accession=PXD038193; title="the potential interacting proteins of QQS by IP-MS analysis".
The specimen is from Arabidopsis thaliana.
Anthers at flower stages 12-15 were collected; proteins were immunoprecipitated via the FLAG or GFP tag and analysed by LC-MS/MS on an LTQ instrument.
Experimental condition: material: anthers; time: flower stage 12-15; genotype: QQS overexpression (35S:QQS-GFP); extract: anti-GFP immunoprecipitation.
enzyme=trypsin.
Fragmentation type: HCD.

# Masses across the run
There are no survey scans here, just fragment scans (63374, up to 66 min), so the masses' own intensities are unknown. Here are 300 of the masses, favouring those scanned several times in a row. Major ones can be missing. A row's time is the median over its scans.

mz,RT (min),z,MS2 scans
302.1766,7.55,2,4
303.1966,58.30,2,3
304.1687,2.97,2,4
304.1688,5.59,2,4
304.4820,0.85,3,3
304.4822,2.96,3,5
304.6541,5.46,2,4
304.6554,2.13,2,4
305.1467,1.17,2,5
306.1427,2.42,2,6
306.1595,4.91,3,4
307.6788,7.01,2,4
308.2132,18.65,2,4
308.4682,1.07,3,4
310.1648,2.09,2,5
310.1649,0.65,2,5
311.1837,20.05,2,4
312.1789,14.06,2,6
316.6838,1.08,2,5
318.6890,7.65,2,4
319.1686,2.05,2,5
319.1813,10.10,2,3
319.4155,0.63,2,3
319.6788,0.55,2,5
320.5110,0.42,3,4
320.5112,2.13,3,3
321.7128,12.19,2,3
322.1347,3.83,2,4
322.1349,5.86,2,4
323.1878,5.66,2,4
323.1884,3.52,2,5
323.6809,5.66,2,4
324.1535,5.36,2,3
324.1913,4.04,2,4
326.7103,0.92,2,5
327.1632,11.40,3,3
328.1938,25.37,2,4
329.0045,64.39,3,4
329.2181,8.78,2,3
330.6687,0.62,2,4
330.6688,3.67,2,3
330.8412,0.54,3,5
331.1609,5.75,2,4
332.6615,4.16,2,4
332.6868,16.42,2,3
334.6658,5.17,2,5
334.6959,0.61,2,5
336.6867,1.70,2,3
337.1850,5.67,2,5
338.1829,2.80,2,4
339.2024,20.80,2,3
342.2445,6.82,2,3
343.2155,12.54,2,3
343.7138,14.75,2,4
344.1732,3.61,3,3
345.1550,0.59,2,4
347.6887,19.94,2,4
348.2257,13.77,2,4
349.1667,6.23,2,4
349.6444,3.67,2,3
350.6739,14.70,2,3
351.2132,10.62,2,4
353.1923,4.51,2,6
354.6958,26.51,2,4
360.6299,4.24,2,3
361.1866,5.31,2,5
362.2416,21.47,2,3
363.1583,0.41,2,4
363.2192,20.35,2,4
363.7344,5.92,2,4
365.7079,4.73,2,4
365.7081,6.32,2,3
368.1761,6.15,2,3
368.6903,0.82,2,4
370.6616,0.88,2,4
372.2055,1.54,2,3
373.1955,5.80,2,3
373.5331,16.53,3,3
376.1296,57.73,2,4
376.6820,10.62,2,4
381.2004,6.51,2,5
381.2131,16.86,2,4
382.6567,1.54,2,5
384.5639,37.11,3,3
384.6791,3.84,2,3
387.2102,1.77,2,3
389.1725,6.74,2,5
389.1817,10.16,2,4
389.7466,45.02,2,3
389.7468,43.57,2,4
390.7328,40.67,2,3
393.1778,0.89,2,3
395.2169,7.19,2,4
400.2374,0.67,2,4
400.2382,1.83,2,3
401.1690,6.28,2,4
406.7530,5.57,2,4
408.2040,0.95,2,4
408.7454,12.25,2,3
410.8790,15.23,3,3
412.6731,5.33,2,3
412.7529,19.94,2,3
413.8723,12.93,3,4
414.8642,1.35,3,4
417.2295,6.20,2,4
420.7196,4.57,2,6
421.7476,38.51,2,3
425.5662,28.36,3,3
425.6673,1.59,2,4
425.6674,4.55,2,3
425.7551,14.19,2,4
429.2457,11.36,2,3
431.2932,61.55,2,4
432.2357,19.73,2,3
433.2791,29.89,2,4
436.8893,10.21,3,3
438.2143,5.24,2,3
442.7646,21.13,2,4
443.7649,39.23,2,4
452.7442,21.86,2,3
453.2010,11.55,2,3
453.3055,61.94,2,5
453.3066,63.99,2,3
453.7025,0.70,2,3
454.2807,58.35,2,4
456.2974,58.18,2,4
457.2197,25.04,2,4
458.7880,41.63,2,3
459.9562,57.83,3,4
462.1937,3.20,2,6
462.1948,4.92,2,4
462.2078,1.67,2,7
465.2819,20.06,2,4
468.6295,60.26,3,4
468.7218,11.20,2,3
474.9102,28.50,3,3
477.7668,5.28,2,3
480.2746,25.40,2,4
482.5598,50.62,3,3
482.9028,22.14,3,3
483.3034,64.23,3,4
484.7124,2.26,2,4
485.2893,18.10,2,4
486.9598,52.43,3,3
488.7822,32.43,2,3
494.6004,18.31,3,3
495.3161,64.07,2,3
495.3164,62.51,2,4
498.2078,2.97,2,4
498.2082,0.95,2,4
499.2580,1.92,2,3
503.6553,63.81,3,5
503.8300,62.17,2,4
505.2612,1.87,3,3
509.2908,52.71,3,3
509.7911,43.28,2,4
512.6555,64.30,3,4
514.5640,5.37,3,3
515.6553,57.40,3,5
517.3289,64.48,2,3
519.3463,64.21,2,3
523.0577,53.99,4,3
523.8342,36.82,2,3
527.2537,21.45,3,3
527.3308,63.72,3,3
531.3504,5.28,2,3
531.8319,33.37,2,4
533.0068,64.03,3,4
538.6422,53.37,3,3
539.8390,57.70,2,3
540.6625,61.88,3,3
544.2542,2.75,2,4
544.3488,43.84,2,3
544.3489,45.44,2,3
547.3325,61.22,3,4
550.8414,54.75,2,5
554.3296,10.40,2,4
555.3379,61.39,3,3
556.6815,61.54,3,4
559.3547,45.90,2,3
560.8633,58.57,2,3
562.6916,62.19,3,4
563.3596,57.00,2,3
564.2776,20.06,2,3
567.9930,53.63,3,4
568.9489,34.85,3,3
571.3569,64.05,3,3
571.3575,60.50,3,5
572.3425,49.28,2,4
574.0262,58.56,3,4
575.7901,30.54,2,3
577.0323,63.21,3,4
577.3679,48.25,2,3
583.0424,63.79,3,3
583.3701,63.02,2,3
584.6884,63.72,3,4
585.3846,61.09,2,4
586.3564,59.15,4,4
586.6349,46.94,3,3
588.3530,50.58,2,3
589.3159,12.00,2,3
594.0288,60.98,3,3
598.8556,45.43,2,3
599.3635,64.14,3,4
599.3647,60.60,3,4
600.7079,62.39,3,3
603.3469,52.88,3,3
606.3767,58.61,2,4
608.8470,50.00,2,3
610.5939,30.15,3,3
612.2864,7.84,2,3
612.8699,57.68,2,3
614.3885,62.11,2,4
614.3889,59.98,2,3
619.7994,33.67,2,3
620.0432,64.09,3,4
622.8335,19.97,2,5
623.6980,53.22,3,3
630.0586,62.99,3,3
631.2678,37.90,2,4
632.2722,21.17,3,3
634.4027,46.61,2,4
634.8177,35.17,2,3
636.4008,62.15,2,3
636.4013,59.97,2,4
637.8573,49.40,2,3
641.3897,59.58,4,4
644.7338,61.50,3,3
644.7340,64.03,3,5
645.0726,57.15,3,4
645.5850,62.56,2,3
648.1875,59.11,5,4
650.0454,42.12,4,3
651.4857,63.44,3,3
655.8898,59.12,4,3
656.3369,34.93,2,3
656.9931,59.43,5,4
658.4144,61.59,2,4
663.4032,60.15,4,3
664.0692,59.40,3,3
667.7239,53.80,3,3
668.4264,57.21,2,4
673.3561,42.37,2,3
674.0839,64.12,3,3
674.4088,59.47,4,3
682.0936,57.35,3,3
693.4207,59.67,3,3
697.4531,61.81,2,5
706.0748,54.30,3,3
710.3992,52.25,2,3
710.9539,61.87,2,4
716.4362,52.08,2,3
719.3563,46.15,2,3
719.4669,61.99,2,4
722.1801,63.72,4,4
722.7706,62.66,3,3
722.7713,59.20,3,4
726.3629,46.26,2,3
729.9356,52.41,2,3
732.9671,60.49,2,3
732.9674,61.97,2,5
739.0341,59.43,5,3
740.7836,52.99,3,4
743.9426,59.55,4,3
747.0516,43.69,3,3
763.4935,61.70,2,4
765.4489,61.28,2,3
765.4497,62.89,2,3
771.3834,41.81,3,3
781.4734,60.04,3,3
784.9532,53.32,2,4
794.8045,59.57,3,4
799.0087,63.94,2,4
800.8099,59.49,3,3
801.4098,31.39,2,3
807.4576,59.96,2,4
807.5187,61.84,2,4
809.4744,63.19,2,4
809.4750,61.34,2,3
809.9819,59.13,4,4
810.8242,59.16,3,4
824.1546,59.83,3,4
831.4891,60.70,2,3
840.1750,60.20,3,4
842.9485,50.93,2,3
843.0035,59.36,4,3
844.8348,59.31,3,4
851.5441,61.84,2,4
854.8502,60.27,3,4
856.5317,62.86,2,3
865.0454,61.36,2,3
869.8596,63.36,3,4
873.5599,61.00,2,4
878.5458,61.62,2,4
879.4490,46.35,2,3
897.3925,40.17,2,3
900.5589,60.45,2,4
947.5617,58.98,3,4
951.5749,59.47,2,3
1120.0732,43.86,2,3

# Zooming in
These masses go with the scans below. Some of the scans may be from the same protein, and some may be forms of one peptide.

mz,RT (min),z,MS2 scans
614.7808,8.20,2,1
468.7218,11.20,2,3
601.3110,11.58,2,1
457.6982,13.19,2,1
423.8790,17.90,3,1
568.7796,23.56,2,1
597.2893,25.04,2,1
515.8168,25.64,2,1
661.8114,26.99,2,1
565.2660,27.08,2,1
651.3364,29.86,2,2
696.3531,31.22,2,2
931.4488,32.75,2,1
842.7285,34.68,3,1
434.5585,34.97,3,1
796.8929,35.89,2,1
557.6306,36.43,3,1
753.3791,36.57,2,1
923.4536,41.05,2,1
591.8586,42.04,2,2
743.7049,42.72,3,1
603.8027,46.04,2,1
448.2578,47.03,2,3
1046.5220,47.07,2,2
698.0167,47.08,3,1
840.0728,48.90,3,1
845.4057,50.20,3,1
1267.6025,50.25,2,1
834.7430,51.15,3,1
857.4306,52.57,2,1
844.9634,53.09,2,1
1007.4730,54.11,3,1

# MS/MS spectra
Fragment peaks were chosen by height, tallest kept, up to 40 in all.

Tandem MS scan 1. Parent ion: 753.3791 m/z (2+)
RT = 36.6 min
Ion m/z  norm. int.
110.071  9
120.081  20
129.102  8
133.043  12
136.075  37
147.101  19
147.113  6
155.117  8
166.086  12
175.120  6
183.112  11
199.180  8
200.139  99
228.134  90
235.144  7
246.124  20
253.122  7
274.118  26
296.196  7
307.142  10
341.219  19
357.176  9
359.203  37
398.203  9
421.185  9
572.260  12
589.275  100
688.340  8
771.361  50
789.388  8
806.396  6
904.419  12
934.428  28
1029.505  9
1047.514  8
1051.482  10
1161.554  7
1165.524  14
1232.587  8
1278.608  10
Match: NIINFDTVPANC(cam)K
Probability: 90%
Competing matches: none found
Peak labels: {"y1+": 147.113, "y2+": 307.142, "y3+": 421.185, "y5+": 589.275, "y6+": 688.340, "y7+": 789.388, "y8+": 904.419, "y9+": 1051.482, "y10+": 1165.524, "y11+": 1278.608, "b2+": 228.134, "b3+": 341.219, "y1-H2O+": 129.102, "a2+": 200.139, "imm F": 120.081, "imm C(cam)": 133.043}

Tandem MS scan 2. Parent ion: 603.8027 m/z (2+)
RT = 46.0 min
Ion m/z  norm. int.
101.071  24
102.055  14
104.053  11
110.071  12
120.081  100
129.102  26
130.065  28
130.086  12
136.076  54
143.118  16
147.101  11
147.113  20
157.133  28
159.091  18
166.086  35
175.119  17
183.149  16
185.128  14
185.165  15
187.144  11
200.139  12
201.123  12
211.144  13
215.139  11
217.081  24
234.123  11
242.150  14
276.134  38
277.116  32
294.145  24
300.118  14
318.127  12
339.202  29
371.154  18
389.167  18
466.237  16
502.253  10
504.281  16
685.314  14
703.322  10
Match: TDTAISNPLQF
Probability: 99%
Competing matches: none found
Peak labels: {"y1+": 166.086, "y2+": 294.145, "y4+": 504.281, "b2+": 217.081, "b3+": 318.127, "b4+": 389.167, "b5+": 502.253, "b7+": 703.322, "y2-H2O+": 276.134, "y2-NH3+": 277.116, "b3-H2O+": 300.118, "b4-H2O+": 371.154, "b7-H2O+": 685.314, "internal-PLQ": 339.202, "imm Q": 101.071, "imm F": 120.081}

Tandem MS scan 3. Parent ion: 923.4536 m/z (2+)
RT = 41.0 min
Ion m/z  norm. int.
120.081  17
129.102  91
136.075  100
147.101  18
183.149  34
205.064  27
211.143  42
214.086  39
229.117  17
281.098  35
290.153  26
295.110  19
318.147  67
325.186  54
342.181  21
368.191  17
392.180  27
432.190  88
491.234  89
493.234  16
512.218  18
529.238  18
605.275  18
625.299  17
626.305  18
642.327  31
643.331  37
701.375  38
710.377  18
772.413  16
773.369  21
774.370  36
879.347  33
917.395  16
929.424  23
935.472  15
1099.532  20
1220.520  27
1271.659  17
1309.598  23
Match: DLYINQAVHMDISGNR
Probability: 90%
Competing matches: none found
Peak labels: {"y8+": 929.424, "y10+": 1099.532, "b2+": 229.117, "b3+": 392.180, "y7-H2O+": 774.370, "imm Y": 136.075}

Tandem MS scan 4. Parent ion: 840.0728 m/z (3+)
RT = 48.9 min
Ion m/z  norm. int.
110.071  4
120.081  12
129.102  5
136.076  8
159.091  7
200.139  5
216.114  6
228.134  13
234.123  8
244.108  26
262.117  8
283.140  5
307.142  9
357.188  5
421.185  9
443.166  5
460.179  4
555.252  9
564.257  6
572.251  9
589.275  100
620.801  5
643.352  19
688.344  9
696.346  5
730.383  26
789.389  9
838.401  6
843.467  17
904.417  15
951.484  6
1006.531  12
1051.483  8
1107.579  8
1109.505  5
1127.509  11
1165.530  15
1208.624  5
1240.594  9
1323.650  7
Compared with scan 1, the neutral mass is about 1012.45 Da heavier. The peaks in common include scan 1's y2+, y3+, y5+, y6+, y7+, y8+, y9+ and y10+. Moved by the same mass: that scan's b2+ to 1240.594 (b11+ here).
Match: SW(ox)HLGVETSNIINFDTVPANC(cam)K
Probability: 65%
Competing matches: anything else (35%)
Peak labels: {"y2+": 307.142, "y3+": 421.185, "y5+": 589.275, "y6+": 688.344, "y7+": 789.389, "y8+": 904.417, "y9+": 1051.483, "y10+": 1165.530, "b6+": 696.346, "b10+": 1127.509, "b10++": 564.257, "b11+": 1240.594, "b11++": 620.801, "y1-H2O+": 129.102, "y5-NH3+": 572.251, "y15-H2O++": 838.401, "b10-H2O+": 1109.505, "b10-H2O++": 555.252, "a2+": 262.117, "internal-NI-CO": 200.139, "internal-NI": 228.134, "internal-PAN": 283.140, "internal-PANC(cam)": 443.166, "imm H": 110.071, "imm F": 120.081, "imm W": 159.091}

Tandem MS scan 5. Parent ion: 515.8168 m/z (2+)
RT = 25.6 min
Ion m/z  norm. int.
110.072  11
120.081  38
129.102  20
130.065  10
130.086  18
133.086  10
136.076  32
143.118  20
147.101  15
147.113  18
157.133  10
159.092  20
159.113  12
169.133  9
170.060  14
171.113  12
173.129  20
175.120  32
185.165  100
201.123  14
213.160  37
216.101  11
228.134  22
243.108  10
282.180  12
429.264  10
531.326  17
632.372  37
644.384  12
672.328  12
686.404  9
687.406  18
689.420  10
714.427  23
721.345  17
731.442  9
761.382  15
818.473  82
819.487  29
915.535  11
Match: LVSVTGVVTR
Probability: 99%
Competing matches: none found
Peak labels: {"y1+": 175.120, "y5+": 531.326, "y6+": 632.372, "y7+": 731.442, "y8+": 818.473, "b2+": 213.160, "b3-H2O+": 282.180, "a2+": 185.165, "internal-VT-CO": 173.129, "internal-VT": 201.123}

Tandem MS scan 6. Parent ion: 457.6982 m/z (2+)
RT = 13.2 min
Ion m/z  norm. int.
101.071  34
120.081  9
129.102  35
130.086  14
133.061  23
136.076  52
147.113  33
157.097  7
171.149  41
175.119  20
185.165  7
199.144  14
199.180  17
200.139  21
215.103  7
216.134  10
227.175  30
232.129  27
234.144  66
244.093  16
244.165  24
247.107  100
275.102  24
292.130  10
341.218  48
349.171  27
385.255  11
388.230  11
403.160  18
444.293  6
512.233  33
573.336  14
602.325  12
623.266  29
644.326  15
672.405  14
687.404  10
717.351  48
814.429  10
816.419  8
Match: (pyro)-QYQYDSK
Probability: 98%
Competing matches: none found
Peak labels: {"y1+": 147.113, "y2+": 234.144, "y3+": 349.171, "y4+": 512.233, "b2+": 275.102, "b3+": 403.160, "y1-H2O+": 129.102, "y1-NH3+": 130.086, "y2-H2O+": 216.134, "y5-NH3+": 623.266, "a2+": 247.107, "internal-YQ": 292.130, "imm Q": 101.071, "imm Y": 136.076}

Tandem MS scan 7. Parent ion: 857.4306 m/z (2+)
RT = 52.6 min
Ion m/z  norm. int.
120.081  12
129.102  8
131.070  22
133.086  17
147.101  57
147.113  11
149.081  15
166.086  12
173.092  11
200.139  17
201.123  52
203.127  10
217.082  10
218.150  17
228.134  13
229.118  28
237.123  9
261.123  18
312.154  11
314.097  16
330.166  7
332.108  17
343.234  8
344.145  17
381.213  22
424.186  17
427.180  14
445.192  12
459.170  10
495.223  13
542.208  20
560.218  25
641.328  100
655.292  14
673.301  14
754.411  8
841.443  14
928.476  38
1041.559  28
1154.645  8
Match: DLDDTLLSSIPYYAK
Probability: 99%
Competing matches: none found
Peak labels: {"y1+": 147.113, "y2+": 218.150, "y3+": 381.213, "y5+": 641.328, "y6+": 754.411, "y7+": 841.443, "y8+": 928.476, "y9+": 1041.559, "y10+": 1154.645, "b2+": 229.118, "b3+": 344.145, "b4+": 459.170, "b5+": 560.218, "b6+": 673.301, "y1-H2O+": 129.102, "y2-H2O+": 200.139, "b5-H2O+": 542.208, "b6-H2O+": 655.292, "a2+": 201.123, "internal-DT": 217.082, "internal-PY": 261.123, "internal-DTL-H2O": 312.154, "internal-DDT-H2O": 314.097, "internal-DTL": 330.166, "internal-DDT": 332.108, "internal-PYY": 424.186, "internal-LDDT": 445.192, "internal-PYYA": 495.223}

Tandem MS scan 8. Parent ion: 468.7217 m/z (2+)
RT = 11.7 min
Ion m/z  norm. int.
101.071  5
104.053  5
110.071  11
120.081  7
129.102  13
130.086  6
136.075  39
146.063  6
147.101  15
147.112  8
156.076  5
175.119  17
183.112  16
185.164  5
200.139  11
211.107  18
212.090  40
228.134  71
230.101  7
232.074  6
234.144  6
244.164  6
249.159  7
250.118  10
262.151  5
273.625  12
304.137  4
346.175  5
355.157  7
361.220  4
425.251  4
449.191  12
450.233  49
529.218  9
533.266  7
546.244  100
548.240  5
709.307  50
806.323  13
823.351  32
Match: INYPNC(cam)R
Probability: 99%
Competing matches: none found
Peak labels: {"y1+": 175.119, "y3+": 449.191, "y4+": 546.244, "y4++": 273.625, "y5+": 709.307, "y5++": 355.157, "y6+": 823.351, "b2+": 228.134, "y4-NH3+": 529.218, "y6-NH3+": 806.323, "b2-NH3+": 211.107, "a2+": 200.139, "imm Y": 136.075}

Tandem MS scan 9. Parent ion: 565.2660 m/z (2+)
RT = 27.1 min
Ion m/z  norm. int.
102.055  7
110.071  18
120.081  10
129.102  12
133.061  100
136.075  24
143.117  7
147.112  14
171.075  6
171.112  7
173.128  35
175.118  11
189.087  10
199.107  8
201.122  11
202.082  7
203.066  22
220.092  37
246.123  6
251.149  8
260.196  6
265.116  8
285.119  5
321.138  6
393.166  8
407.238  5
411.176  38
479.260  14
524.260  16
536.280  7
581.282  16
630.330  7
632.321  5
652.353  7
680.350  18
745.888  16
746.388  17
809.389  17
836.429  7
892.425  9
Match: SWHLGVETSN
Probability: 99%
Competing matches: none found
Peak labels: {"y1+": 133.061, "y2+": 220.092, "y3+": 321.138, "b3+": 411.176, "b4+": 524.260, "b5+": 581.282, "b6+": 680.350, "b7+": 809.389, "y2-H2O+": 202.082, "y2-NH3+": 203.066, "b3-H2O+": 393.166, "b8-H2O+": 892.425, "a2+": 246.123, "a6+": 652.353, "internal-LG-CO": 143.117, "internal-TS-H2O": 171.075, "internal-LG": 171.112, "internal-TS": 189.087, "internal-HL": 251.149, "internal-HLGV": 407.238, "imm E": 102.055, "imm H": 110.071}

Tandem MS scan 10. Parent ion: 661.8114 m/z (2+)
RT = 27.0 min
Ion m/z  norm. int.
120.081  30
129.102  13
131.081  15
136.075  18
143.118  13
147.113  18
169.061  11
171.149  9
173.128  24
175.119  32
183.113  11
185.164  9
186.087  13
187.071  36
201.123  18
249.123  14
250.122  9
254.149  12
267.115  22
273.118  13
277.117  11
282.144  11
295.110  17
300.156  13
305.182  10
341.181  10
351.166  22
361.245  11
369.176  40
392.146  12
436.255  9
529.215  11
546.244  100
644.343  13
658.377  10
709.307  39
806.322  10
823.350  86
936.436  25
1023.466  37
Against scan 8, this peptide measures about 386.18 Da heavier. The peaks in common include scan 8's y1+, y4+, y5+ and y6+.
Match: EGLSINYPNC(cam)R
Probability: 99%
Competing matches: none found
Peak labels: {"y1+": 175.119, "y4+": 546.244, "y5+": 709.307, "y6+": 823.350, "y7+": 936.436, "y8+": 1023.466, "b2+": 187.071, "b3+": 300.156, "y4-NH3+": 529.215, "y6-NH3+": 806.322, "b2-H2O+": 169.061, "b3-H2O+": 282.144, "b4-H2O+": 369.176, "internal-LS-CO": 173.128, "internal-LS-H2O": 183.113, "internal-LS": 201.123, "imm Y": 136.075}

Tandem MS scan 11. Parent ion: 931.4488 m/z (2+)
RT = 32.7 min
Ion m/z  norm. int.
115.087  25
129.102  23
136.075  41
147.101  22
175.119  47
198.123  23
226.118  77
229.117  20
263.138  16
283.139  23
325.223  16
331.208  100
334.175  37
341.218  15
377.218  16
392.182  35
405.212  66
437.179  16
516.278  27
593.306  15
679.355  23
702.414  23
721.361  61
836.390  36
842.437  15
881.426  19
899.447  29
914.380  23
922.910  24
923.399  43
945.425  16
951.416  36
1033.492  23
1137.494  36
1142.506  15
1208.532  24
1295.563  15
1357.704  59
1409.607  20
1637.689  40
Compared with scan 3, the neutral mass is about 15.99 Da heavier. The peaks in common include scan 3's b2+ and b3+. Shifted by that mass: scan 3's y8+ to 945.425.
Match: DLYINQAVHM(ox)DISGNR
Probability: 90%
Competing matches: none found
Peak labels: {"y1+": 175.119, "y8+": 945.425, "b2+": 229.117, "b3+": 392.182, "y8-CH4SO+": 881.426, "b8-H2O+": 899.447, "imm Y": 136.075}
Likely also present: VYAAVPVKPSDAFPNASK [z=2] - b2+ 263.138, b3+ 334.175, b4+ 405.212, y5+ 516.278, y10+ 1033.492, y13+ 1357.704

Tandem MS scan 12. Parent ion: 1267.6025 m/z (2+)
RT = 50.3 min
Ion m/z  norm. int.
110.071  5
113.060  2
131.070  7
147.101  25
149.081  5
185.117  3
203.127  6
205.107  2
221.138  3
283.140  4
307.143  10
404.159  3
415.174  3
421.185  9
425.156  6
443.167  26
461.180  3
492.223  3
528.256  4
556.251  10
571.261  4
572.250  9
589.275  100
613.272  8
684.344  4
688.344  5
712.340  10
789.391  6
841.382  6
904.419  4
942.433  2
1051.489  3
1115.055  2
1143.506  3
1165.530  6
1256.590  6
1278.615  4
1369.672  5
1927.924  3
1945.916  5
Against scan 1, the neutral mass is about 1028.45 Da heavier. Shared peaks include scan 1's y3+, y5+, y6+, y7+, y8+, y9+, y10+ and y11+. Shifted by that mass: that scan's b2+ to 1256.590 (b11+ here), b3+ to 1369.672 (b12+ here).
Match: SW(diox)HLGVETSNIINFDTVPANC(cam)K
Probability: 85%
Competing matches: anything else (15%)
Peak labels: {"y2+": 307.143, "y3+": 421.185, "y4+": 492.223, "y5+": 589.275, "y6+": 688.344, "y7+": 789.391, "y8+": 904.419, "y9+": 1051.489, "y10+": 1165.530, "y11+": 1278.615, "y20++": 1115.055, "b3+": 443.167, "b4+": 556.251, "b5+": 613.272, "b6+": 712.340, "b7+": 841.382, "b8+": 942.433, "b10+": 1143.506, "b11+": 1256.590, "b12+": 1369.672, "b17+": 1945.916, "y3-NH3+": 404.159, "y5-NH3+": 572.250, "b3-H2O+": 425.156, "b17-H2O+": 1927.924, "a3+": 415.174, "a4+": 528.256, "a6+": 684.344, "internal-PAN": 283.140, "imm H": 110.071}

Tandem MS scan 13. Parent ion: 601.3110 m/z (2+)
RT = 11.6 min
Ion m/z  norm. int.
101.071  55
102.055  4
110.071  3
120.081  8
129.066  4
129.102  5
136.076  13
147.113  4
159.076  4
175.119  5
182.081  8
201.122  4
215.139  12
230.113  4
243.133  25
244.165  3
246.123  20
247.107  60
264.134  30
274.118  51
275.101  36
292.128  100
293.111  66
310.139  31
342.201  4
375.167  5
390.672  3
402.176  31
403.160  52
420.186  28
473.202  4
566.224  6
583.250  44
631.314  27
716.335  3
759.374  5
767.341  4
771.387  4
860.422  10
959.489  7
Match: IEVTQPNGSTR
Probability: 90%
Competing matches: none found
Peak labels: {"y1+": 175.119, "y6+": 631.314, "y7+": 759.374, "y8+": 860.422, "y9+": 959.489, "b2+": 243.133, "b3+": 342.201, "a2+": 215.139, "imm Q": 101.071, "imm E": 102.055}

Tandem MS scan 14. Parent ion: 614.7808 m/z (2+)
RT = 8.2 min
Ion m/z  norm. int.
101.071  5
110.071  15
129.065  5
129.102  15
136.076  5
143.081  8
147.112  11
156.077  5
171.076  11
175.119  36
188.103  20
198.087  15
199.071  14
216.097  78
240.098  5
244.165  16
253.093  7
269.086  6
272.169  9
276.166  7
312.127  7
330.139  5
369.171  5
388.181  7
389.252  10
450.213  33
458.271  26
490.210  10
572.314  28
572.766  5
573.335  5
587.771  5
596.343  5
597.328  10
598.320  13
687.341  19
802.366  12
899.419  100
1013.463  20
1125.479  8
Match: NTNPDDNPSVR
Probability: 99%
Competing matches: none found
Peak labels: {"y1+": 175.119, "y4+": 458.271, "y5+": 572.314, "y6+": 687.341, "y7+": 802.366, "y8+": 899.419, "y8++": 450.213, "y9+": 1013.463, "b2+": 216.097, "b3+": 330.139, "b2-H2O+": 198.087, "b2-NH3+": 199.071, "b3-H2O+": 312.127, "a2+": 188.103}

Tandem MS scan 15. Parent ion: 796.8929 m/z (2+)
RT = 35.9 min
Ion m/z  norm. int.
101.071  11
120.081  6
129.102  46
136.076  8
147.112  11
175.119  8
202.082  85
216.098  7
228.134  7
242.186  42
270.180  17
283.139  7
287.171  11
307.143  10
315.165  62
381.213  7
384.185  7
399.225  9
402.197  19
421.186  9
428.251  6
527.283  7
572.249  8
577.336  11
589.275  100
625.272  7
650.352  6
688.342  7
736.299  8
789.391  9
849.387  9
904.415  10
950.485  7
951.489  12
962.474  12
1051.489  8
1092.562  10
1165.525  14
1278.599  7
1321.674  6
Compared with scan 1, this peptide measures about 87.03 Da heavier. Shared peaks include scan 1's y2+, y3+, y5+, y6+, y7+, y8+, y9+ and y10+. Moved by the same mass: that scan's b2+ to 315.165 (b3+ here), b3+ to 428.251 (b4+ here).
Match: SNIINFDTVPANC(cam)K
Probability: 99%
Competing matches: none found
Peak labels: {"y1+": 147.112, "y2+": 307.143, "y3+": 421.186, "y5+": 589.275, "y6+": 688.342, "y7+": 789.391, "y8+": 904.415, "y9+": 1051.489, "y10+": 1165.525, "b2+": 202.082, "b3+": 315.165, "b4+": 428.251, "y1-H2O+": 129.102, "y5-NH3+": 572.249, "a3+": 287.171, "internal-NI": 228.134, "internal-PAN": 283.139, "imm F": 120.081}

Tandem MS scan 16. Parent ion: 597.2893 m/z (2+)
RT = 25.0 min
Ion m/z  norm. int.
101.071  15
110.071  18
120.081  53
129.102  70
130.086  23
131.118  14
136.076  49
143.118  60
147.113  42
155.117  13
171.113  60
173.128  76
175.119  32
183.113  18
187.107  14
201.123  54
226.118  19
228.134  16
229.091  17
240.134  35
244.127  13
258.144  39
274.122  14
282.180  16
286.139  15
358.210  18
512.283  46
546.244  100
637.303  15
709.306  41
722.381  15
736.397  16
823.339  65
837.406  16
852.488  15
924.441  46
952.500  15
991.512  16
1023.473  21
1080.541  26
Compared with scan 10, the neutral mass is about 129.04 Da lighter. The peaks in common include that scan's y1+, y4+, y5+ and y8+. Shifted by that mass: scan 10's b3+ to 171.113 (b2+ here).
Match: GLSINYPNC(cam)R
Probability: 99%
Competing matches: none found
Peak labels: {"y1+": 175.119, "y4+": 546.244, "y5+": 709.306, "y8+": 1023.473, "b2+": 171.113, "b3+": 258.144, "b3-H2O+": 240.134, "a2+": 143.118, "imm Y": 136.076}

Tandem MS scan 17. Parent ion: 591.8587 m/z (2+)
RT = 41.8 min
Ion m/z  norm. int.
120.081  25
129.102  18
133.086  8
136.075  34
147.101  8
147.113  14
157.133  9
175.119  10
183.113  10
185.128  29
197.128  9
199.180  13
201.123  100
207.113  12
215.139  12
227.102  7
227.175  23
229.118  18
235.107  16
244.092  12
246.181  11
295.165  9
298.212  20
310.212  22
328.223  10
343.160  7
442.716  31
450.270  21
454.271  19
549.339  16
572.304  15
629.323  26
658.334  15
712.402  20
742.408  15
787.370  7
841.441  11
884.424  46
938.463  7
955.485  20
Match: LTLLLGPPSSGK
Probability: 99%
Competing matches: none found
Peak labels: {"y1+": 147.113, "y6+": 572.304, "y7+": 629.323, "y8+": 742.408, "b2+": 215.139, "b3+": 328.223, "y1-H2O+": 129.102, "b2-H2O+": 197.128, "b3-H2O+": 310.212}
Likely also present: DLNEYVGFVK [z=2] - b2+ 229.118, y2+ 246.181, b3+ 343.160, y4+ 450.270, y5+ 549.339, y6+ 712.402, y7+ 841.441, y8+ 955.485

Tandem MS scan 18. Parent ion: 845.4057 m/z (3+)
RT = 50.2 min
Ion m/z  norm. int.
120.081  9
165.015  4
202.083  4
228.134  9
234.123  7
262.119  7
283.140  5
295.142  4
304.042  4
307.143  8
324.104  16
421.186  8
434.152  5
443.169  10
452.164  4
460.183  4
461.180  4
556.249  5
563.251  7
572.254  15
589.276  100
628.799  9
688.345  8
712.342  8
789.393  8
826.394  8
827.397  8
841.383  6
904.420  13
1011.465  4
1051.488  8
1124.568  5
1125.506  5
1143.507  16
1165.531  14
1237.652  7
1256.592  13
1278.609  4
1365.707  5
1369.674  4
The same neutral mass as scan 12, at another charge and at about the same time. The peaks in common include scan 12's y3+, y5+, y6+, y7+, y8+, y9+, y10+ and y11+.
Match: SW(diox)HLGVETSNIINFDTVPANC(cam)K
Probability: 85%
Competing matches: anything else (15%)
Peak labels: {"y2+": 307.143, "y3+": 421.186, "y5+": 589.276, "y5++": 295.142, "y6+": 688.345, "y7+": 789.393, "y8+": 904.420, "y9+": 1051.488, "y10+": 1165.531, "y11+": 1278.609, "b3+": 443.169, "b4+": 556.249, "b6+": 712.342, "b7+": 841.383, "b10+": 1143.507, "b10++": 572.254, "b11+": 1256.592, "b11++": 628.799, "b12+": 1369.674, "b10-H2O+": 1125.506, "b10-H2O++": 563.251, "internal-SN": 202.083, "internal-NI": 228.134, "internal-NF-CO": 234.123, "internal-NF": 262.119, "internal-PAN": 283.140, "imm F": 120.081}

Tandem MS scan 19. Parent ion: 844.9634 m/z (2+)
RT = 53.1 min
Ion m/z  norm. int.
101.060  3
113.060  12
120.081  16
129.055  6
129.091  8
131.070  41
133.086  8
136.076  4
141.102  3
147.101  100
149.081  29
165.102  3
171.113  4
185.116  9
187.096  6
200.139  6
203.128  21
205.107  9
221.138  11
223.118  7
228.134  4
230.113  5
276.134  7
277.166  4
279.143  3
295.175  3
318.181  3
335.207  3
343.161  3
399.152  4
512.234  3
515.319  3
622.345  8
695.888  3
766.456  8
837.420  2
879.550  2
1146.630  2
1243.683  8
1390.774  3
Match: VAFQPPVLGWQTAFK
Probability: 90%
Competing matches: none found
Peak labels: {"y7+": 837.420, "y10+": 1146.630, "y11+": 1243.683, "y11++": 622.345, "b2+": 171.113, "b3+": 318.181, "imm F": 120.081}

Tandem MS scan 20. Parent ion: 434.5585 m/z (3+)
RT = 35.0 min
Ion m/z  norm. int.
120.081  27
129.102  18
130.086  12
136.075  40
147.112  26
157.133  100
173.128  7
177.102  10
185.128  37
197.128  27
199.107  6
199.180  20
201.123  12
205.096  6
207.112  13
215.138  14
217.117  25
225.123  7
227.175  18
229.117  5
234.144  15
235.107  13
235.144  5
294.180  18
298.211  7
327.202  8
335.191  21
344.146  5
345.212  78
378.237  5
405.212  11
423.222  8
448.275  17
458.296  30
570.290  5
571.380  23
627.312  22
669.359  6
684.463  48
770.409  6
Match: AYVEDYLITSK
Probability: 99%
Competing matches: none found
Peak labels: {"y1+": 147.112, "y2+": 234.144, "y3+": 335.191, "y4+": 448.275, "b2+": 235.107, "y1-H2O+": 129.102, "y1-NH3+": 130.086, "y2-NH3+": 217.117, "a2+": 207.112, "internal-VED": 344.146, "imm Y": 136.075}

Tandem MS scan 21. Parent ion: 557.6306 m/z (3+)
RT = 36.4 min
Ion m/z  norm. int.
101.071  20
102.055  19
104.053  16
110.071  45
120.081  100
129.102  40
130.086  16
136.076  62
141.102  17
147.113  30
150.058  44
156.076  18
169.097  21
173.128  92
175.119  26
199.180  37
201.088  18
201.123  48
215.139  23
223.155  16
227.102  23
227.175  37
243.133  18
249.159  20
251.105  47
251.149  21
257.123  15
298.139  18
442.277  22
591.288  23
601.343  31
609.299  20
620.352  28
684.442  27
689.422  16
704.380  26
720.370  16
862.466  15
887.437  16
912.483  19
Match: HEAALSPEFTTVQLK
Probability: 60%
Competing matches: anything else (40%)
Peak labels: {"y1+": 147.113, "y6+": 689.422, "b6+": 609.299, "y1-H2O+": 129.102, "y1-NH3+": 130.086, "b6-H2O+": 591.288, "imm Q": 101.071, "imm E": 102.055, "imm H": 110.071, "imm F": 120.081}

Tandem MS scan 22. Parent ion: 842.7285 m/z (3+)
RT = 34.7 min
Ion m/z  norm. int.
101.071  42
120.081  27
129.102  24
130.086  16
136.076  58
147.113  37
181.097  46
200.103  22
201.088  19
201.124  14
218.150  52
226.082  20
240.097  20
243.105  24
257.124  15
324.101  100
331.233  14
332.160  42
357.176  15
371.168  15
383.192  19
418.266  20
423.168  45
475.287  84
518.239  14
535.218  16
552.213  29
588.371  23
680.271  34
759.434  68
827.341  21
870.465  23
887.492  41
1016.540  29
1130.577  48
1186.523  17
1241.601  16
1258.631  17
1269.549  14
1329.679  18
Match: YC(cam)VEQFNQQAQNEQGNIGSIAK
Probability: 99%
Competing matches: none found
Peak labels: {"y1+": 147.113, "y2+": 218.150, "y3+": 331.233, "y4+": 418.266, "y5+": 475.287, "y6+": 588.371, "y8+": 759.434, "y9+": 887.492, "y10+": 1016.540, "y11+": 1130.577, "y12+": 1258.631, "y13+": 1329.679, "b2+": 324.101, "b3+": 423.168, "b4+": 552.213, "b5+": 680.271, "b6+": 827.341, "y1-H2O+": 129.102, "y1-NH3+": 130.086, "y2-NH3+": 201.124, "y9-NH3+": 870.465, "y12-NH3+": 1241.601, "internal-QA": 200.103, "internal-QQ": 257.124, "internal-VEQ": 357.176, "internal-NQQ": 371.168, "imm Q": 101.071, "imm F": 120.081, "imm Y": 136.076}

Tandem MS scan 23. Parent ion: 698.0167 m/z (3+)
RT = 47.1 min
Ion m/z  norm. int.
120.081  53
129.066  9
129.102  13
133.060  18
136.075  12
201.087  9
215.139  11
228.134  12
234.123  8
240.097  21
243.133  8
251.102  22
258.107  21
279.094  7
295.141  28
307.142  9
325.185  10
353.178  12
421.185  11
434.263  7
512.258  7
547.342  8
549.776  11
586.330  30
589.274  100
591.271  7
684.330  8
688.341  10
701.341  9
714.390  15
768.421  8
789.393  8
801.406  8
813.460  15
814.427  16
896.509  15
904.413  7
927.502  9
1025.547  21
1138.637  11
Compared with scan 15, the neutral mass is about 499.26 Da heavier. The peaks in common include scan 15's y2+, y3+, y5+, y6+, y7+ and y8+. Shifted by that mass: that scan's b2+ to 701.341 (b7+ here), b3+ to 814.427 (b8+ here), b4+ to 927.502 (b9+ here).
Match: LGVETSNIINFDTVPANC(cam)K
Probability: 99%
Competing matches: none found
Peak labels: {"y2+": 307.142, "y3+": 421.185, "y5+": 589.274, "y5++": 295.141, "y6+": 688.341, "y7+": 789.393, "y8+": 904.413, "b7+": 701.341, "b8+": 814.427, "b9+": 927.502, "y1-H2O+": 129.102, "internal-NI": 228.134, "imm F": 120.081}

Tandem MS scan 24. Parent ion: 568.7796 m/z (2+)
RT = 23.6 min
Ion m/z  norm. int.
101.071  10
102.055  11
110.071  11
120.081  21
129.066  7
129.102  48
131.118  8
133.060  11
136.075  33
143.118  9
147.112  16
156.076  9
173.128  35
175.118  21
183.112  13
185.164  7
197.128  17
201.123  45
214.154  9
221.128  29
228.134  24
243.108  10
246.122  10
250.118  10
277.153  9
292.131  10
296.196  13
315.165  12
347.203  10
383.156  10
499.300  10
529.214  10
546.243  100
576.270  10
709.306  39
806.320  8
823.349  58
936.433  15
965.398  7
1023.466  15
Relative to scan 16, the neutral mass is about 57.02 Da lighter. Shared peaks include that scan's y1+, y4+, y5+ and y8+. Moved by the same mass: that scan's b3+ to 201.123 (b2+ here).
Match: LSINYPNC(cam)R
Probability: 99%
Competing matches: none found
Peak labels: {"y1+": 175.118, "y4+": 546.243, "y5+": 709.306, "y6+": 823.349, "y7+": 936.433, "y8+": 1023.466, "b2+": 201.123, "y4-NH3+": 529.214, "y6-NH3+": 806.320, "b2-H2O+": 183.112, "b3-H2O+": 296.196, "a2+": 173.128, "internal-IN": 228.134, "internal-SIN": 315.165, "imm Y": 136.075}

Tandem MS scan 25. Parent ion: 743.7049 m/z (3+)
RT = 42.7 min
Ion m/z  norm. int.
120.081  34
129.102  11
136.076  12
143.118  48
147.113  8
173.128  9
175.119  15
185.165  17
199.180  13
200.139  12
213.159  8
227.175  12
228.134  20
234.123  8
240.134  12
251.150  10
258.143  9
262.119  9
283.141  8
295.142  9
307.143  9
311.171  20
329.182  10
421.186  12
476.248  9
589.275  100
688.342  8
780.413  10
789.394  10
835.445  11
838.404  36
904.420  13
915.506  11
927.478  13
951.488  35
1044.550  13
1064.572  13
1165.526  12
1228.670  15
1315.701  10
Relative to scan 23, the neutral mass is about 137.06 Da heavier. Recurring here: that scan's y2+, y3+, y5+, y5++, y6+, y7+ and y8+. Shifted by that mass: scan 23's b7+ to 838.404 (b8+ here), b8+ to 951.488 (b9+ here), b9+ to 1064.572 (b10+ here).
Match: HLGVETSNIINFDTVPANC(cam)K
Probability: 99%
Competing matches: none found
Peak labels: {"y1+": 147.113, "y2+": 307.143, "y3+": 421.186, "y5+": 589.275, "y5++": 295.142, "y6+": 688.342, "y7+": 789.394, "y8+": 904.420, "y10+": 1165.526, "b2+": 251.150, "b8+": 838.404, "b9+": 951.488, "b9++": 476.248, "b10+": 1064.572, "y1-H2O+": 129.102, "internal-II-CO": 199.180, "internal-NI-CO": 200.139, "internal-II": 227.175, "internal-NI": 228.134, "internal-NF-CO": 234.123, "internal-NF": 262.119, "internal-PAN": 283.141, "imm F": 120.081}

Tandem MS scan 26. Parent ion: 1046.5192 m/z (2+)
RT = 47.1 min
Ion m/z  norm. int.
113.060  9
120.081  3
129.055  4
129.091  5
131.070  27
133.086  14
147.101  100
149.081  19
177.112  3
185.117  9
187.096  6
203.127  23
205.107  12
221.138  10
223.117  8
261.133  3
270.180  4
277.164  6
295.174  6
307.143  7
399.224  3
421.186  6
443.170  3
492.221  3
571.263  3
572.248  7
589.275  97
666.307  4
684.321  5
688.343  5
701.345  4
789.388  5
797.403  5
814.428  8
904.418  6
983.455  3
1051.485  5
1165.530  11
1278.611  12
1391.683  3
The same neutral mass as scan 23, at another charge and at about the same time. Recurring here: that scan's b7+, b8+, y2+, y3+, y5+, y6+, y7+ and y8+.
Match: LGVETSNIINFDTVPANC(cam)K
Probability: 99%
Competing matches: none found
Peak labels: {"y2+": 307.143, "y3+": 421.186, "y4+": 492.221, "y5+": 589.275, "y6+": 688.343, "y7+": 789.388, "y8+": 904.418, "y9+": 1051.485, "y10+": 1165.530, "y11+": 1278.611, "y12+": 1391.683, "b3+": 270.180, "b4+": 399.224, "b7+": 701.345, "b8+": 814.428, "y5-NH3+": 572.248, "b7-NH3+": 684.321, "b8-NH3+": 797.403, "internal-PANC(cam)": 443.170, "imm F": 120.081}

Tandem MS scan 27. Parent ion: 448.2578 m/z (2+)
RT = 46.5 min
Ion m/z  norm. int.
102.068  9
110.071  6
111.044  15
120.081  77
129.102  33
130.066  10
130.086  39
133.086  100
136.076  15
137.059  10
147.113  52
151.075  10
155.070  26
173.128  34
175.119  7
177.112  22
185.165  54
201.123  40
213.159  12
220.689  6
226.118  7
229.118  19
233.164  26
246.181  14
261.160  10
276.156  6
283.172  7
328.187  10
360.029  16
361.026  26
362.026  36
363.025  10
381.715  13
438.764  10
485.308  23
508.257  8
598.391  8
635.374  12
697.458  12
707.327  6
Match: unknown

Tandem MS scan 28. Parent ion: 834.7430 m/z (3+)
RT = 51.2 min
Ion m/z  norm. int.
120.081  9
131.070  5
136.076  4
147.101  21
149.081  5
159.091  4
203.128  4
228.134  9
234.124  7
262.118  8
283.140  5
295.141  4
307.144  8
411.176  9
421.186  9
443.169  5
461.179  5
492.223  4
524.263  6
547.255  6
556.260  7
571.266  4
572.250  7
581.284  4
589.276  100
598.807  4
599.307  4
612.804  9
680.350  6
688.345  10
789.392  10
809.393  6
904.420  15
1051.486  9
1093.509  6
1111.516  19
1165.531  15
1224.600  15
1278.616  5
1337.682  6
Compared with scan 12, this peptide measures about 31.98 Da lighter. Shared peaks include scan 12's y4+, y5+, y6+, y7+, y8+, y9+, y10+ and y11+. Shifted by that mass: scan 12's b3+ to 411.176, b4+ to 524.263, b5+ to 581.284, b6+ to 680.350, b7+ to 809.393.
Match: SWHLGVETSNIINFDTVPANC(cam)K
Probability: 99%
Competing matches: none found
Peak labels: {"y2+": 307.144, "y3+": 421.186, "y4+": 492.223, "y5+": 589.276, "y5++": 295.141, "y6+": 688.345, "y7+": 789.392, "y8+": 904.420, "y9+": 1051.486, "y10+": 1165.531, "y11+": 1278.616, "b3+": 411.176, "b4+": 524.263, "b5+": 581.284, "b6+": 680.350, "b7+": 809.393, "b10+": 1111.516, "b10++": 556.260, "b11+": 1224.600, "b11++": 612.804, "b12+": 1337.682, "y5-NH3+": 572.250, "b10-H2O+": 1093.509, "b10-H2O++": 547.255, "internal-NI": 228.134, "internal-NF-CO": 234.124, "internal-NF": 262.118, "internal-PAN": 283.140, "internal-PANC(cam)": 443.169, "imm F": 120.081, "imm W": 159.091}

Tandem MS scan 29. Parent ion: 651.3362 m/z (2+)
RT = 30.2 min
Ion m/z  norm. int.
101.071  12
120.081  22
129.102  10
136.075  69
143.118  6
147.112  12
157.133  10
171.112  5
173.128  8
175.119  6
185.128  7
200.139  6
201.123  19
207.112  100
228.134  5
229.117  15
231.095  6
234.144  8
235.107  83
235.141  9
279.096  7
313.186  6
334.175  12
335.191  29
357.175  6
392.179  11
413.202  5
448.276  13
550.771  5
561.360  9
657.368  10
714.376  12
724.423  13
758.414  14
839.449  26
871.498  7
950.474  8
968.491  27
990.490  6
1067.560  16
Same neutral mass as scan 20, at another charge, but 5 min earlier. Recurring here: scan 20's b2+, y1+, y2+, y3+ and y4+.
Match: AYVEDYLITSK
Probability: 99%
Competing matches: none found
Peak labels: {"y1+": 147.112, "y2+": 234.144, "y3+": 335.191, "y4+": 448.276, "y5+": 561.360, "y6+": 724.423, "y7+": 839.449, "y8+": 968.491, "y9+": 1067.560, "b2+": 235.107, "b3+": 334.175, "y1-H2O+": 129.102, "y8-H2O+": 950.474, "a2+": 207.112, "internal-VE-CO": 201.123, "internal-VE": 229.117, "internal-DY": 279.096, "internal-YVE": 392.179, "imm Y": 136.075}

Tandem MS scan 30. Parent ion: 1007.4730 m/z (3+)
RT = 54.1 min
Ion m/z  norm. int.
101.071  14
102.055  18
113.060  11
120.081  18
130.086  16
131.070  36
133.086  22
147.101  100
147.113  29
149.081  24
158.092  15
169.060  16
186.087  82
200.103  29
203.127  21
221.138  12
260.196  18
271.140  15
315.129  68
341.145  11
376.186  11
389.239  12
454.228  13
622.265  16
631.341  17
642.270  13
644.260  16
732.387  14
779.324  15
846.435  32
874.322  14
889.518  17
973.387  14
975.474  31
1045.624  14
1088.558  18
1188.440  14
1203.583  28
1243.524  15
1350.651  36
Match: NAEPTEC(cam)EEQVAQALFDLENTNQELK
Probability: 90%
Competing matches: none found
Peak labels: {"y1+": 147.113, "y2+": 260.196, "y3+": 389.239, "y5+": 631.341, "y6+": 732.387, "y7+": 846.435, "y8+": 975.474, "y9+": 1088.558, "y10+": 1203.583, "y11+": 1350.651, "b2+": 186.087, "b3+": 315.129, "b6+": 642.270, "b10+": 1188.440, "y1-NH3+": 130.086, "b2-NH3+": 169.060, "a2+": 158.092, "internal-AQ": 200.103, "internal-AQA": 271.140, "internal-LFD": 376.186, "imm Q": 101.071, "imm E": 102.055, "imm F": 120.081}

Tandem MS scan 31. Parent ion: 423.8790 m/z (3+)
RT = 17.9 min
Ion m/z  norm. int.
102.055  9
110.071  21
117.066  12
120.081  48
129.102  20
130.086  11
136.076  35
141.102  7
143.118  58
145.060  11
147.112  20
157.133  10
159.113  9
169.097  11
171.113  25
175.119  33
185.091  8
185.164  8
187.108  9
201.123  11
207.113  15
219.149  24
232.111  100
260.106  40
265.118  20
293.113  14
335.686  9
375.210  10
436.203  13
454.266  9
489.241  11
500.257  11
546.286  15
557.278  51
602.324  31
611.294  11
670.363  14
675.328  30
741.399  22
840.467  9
Match: IADVHAWENSK
Probability: 60%
Competing matches: anything else (40%)
Peak labels: {"y1+": 147.112, "y7++": 436.203, "y1-H2O+": 129.102, "y1-NH3+": 130.086, "a2+": 157.133, "imm E": 102.055, "imm H": 110.071}
Likely also present: SGPSVVALGSTHR [z=3] - b2+ 145.060, y1+ 175.119, y4+ 500.257, y5+ 557.278, y6+ 670.363, y7+ 741.399, y8+ 840.467

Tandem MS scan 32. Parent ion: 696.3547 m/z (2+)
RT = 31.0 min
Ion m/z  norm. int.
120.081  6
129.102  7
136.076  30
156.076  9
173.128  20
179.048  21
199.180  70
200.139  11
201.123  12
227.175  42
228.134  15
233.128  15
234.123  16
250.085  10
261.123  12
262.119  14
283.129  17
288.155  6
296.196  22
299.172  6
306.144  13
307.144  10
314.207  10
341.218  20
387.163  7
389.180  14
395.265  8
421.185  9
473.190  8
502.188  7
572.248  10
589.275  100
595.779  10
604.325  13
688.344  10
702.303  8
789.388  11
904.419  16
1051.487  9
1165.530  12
Relative to scan 1, this peptide measures about 114.05 Da lighter. The peaks in common include that scan's y2+, y3+, y5+, y6+, y7+, y8+, y9+ and y10+. Shifted by that mass: scan 1's b3+ to 227.175 (b2+ here).
Match: IINFDTVPANC(cam)K
Probability: 99%
Competing matches: none found
Peak labels: {"y2+": 307.144, "y3+": 421.185, "y5+": 589.275, "y6+": 688.344, "y7+": 789.388, "y8+": 904.419, "y9+": 1051.487, "y10+": 1165.530, "b2+": 227.175, "b3+": 341.218, "y1-H2O+": 129.102, "y5-NH3+": 572.248, "a2+": 199.180, "internal-TV-CO": 173.128, "internal-IN-CO": 200.139, "internal-TV": 201.123, "internal-IN": 228.134, "internal-NF-CO": 234.123, "internal-NF": 262.119, "imm F": 120.081}

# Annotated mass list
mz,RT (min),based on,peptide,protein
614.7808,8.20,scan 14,NTNPDDNPSVR,MSG15.3
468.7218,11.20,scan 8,INYPNC(cam)R,VSP1
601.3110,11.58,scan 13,IEVTQPNGSTR,CYS2
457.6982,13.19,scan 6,(pyro)-QYQYDSK,VSP1 (or a close relative)
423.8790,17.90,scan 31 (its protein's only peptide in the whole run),IADVHAWENSK (uncertain),"At3g61260, if the peptide is right (rests on one peptide)"
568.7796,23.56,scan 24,LSINYPNC(cam)R,VSP1
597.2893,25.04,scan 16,GLSINYPNC(cam)R,VSP1
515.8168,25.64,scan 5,LVSVTGVVTR,MCM6
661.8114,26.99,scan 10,EGLSINYPNC(cam)R,VSP1
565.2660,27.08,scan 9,SWHLGVETSN,VSP1 (or a close relative)
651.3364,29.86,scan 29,AYVEDYLITSK,VSP1
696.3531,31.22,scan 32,IINFDTVPANC(cam)K,VSP1
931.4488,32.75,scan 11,DLYINQAVHM(ox)DISGNR,RPS7C
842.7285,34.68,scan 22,YC(cam)VEQFNQQAQNEQGNIGSIAK,CYS2
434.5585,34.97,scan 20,AYVEDYLITSK,VSP1
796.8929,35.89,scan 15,SNIINFDTVPANC(cam)K,VSP1
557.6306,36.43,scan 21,HEAALSPEFTTVQLK (uncertain),"MCM6, if the peptide is right"
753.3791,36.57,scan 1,NIINFDTVPANC(cam)K,VSP1
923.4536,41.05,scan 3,DLYINQAVHMDISGNR,RPS7C
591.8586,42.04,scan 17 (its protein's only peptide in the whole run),LTLLLGPPSSGK,ABCG32 (rests on one peptide)
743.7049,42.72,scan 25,HLGVETSNIINFDTVPANC(cam)K,VSP1
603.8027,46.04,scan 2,TDTAISNPLQF,CYS2
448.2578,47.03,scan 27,no label,-
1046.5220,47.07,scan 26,LGVETSNIINFDTVPANC(cam)K,VSP1
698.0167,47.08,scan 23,LGVETSNIINFDTVPANC(cam)K,VSP1
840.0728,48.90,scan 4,SW(ox)HLGVETSNIINFDTVPANC(cam)K (uncertain),"VSP1, if the peptide is right"
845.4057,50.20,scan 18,SW(diox)HLGVETSNIINFDTVPANC(cam)K,VSP1
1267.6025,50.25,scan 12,SW(diox)HLGVETSNIINFDTVPANC(cam)K,VSP1
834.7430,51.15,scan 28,SWHLGVETSNIINFDTVPANC(cam)K,VSP1
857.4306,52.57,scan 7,DLDDTLLSSIPYYAK,VSP1 (or a close relative)
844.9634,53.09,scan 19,VAFQPPVLGWQTAFK,MSG15.3
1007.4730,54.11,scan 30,NAEPTEC(cam)EEQVAQALFDLENTNQELK,RPS7C

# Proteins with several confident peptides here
- Scans 1, 6, 7, 8, 9, 10, 12, 15, 16, 18, 20, 23, 24, 25, 26, 28, 29 and 32: 14 peptides of Vegetative storage protein 1 (VSP1, O49195). These scans cover residues 48-98 and 124-138 of its 270 residues. 3 of the peptides could also come from a close relative. Scan 4 may belong here too.
- Scans 2, 13 and 22: 3 peptides of Cysteine proteinase inhibitor 2 (CYS2, Q8L5T9). These scans cover residues 57-89 and 109-119 of its 147 residues.
- Scans 3, 11 and 30: 2 peptides of Small ribosomal subunit protein eS7x (RPS7C, Q8LD03). These scans cover residues 13-38 and 43-58 of its 190 residues.
- Scans 14 and 19: 2 peptides of AT5g51950/MSG15_3 (MSG15.3, Q94KD2). These scans cover residues 161-175 and 431-441 of its 586 residues.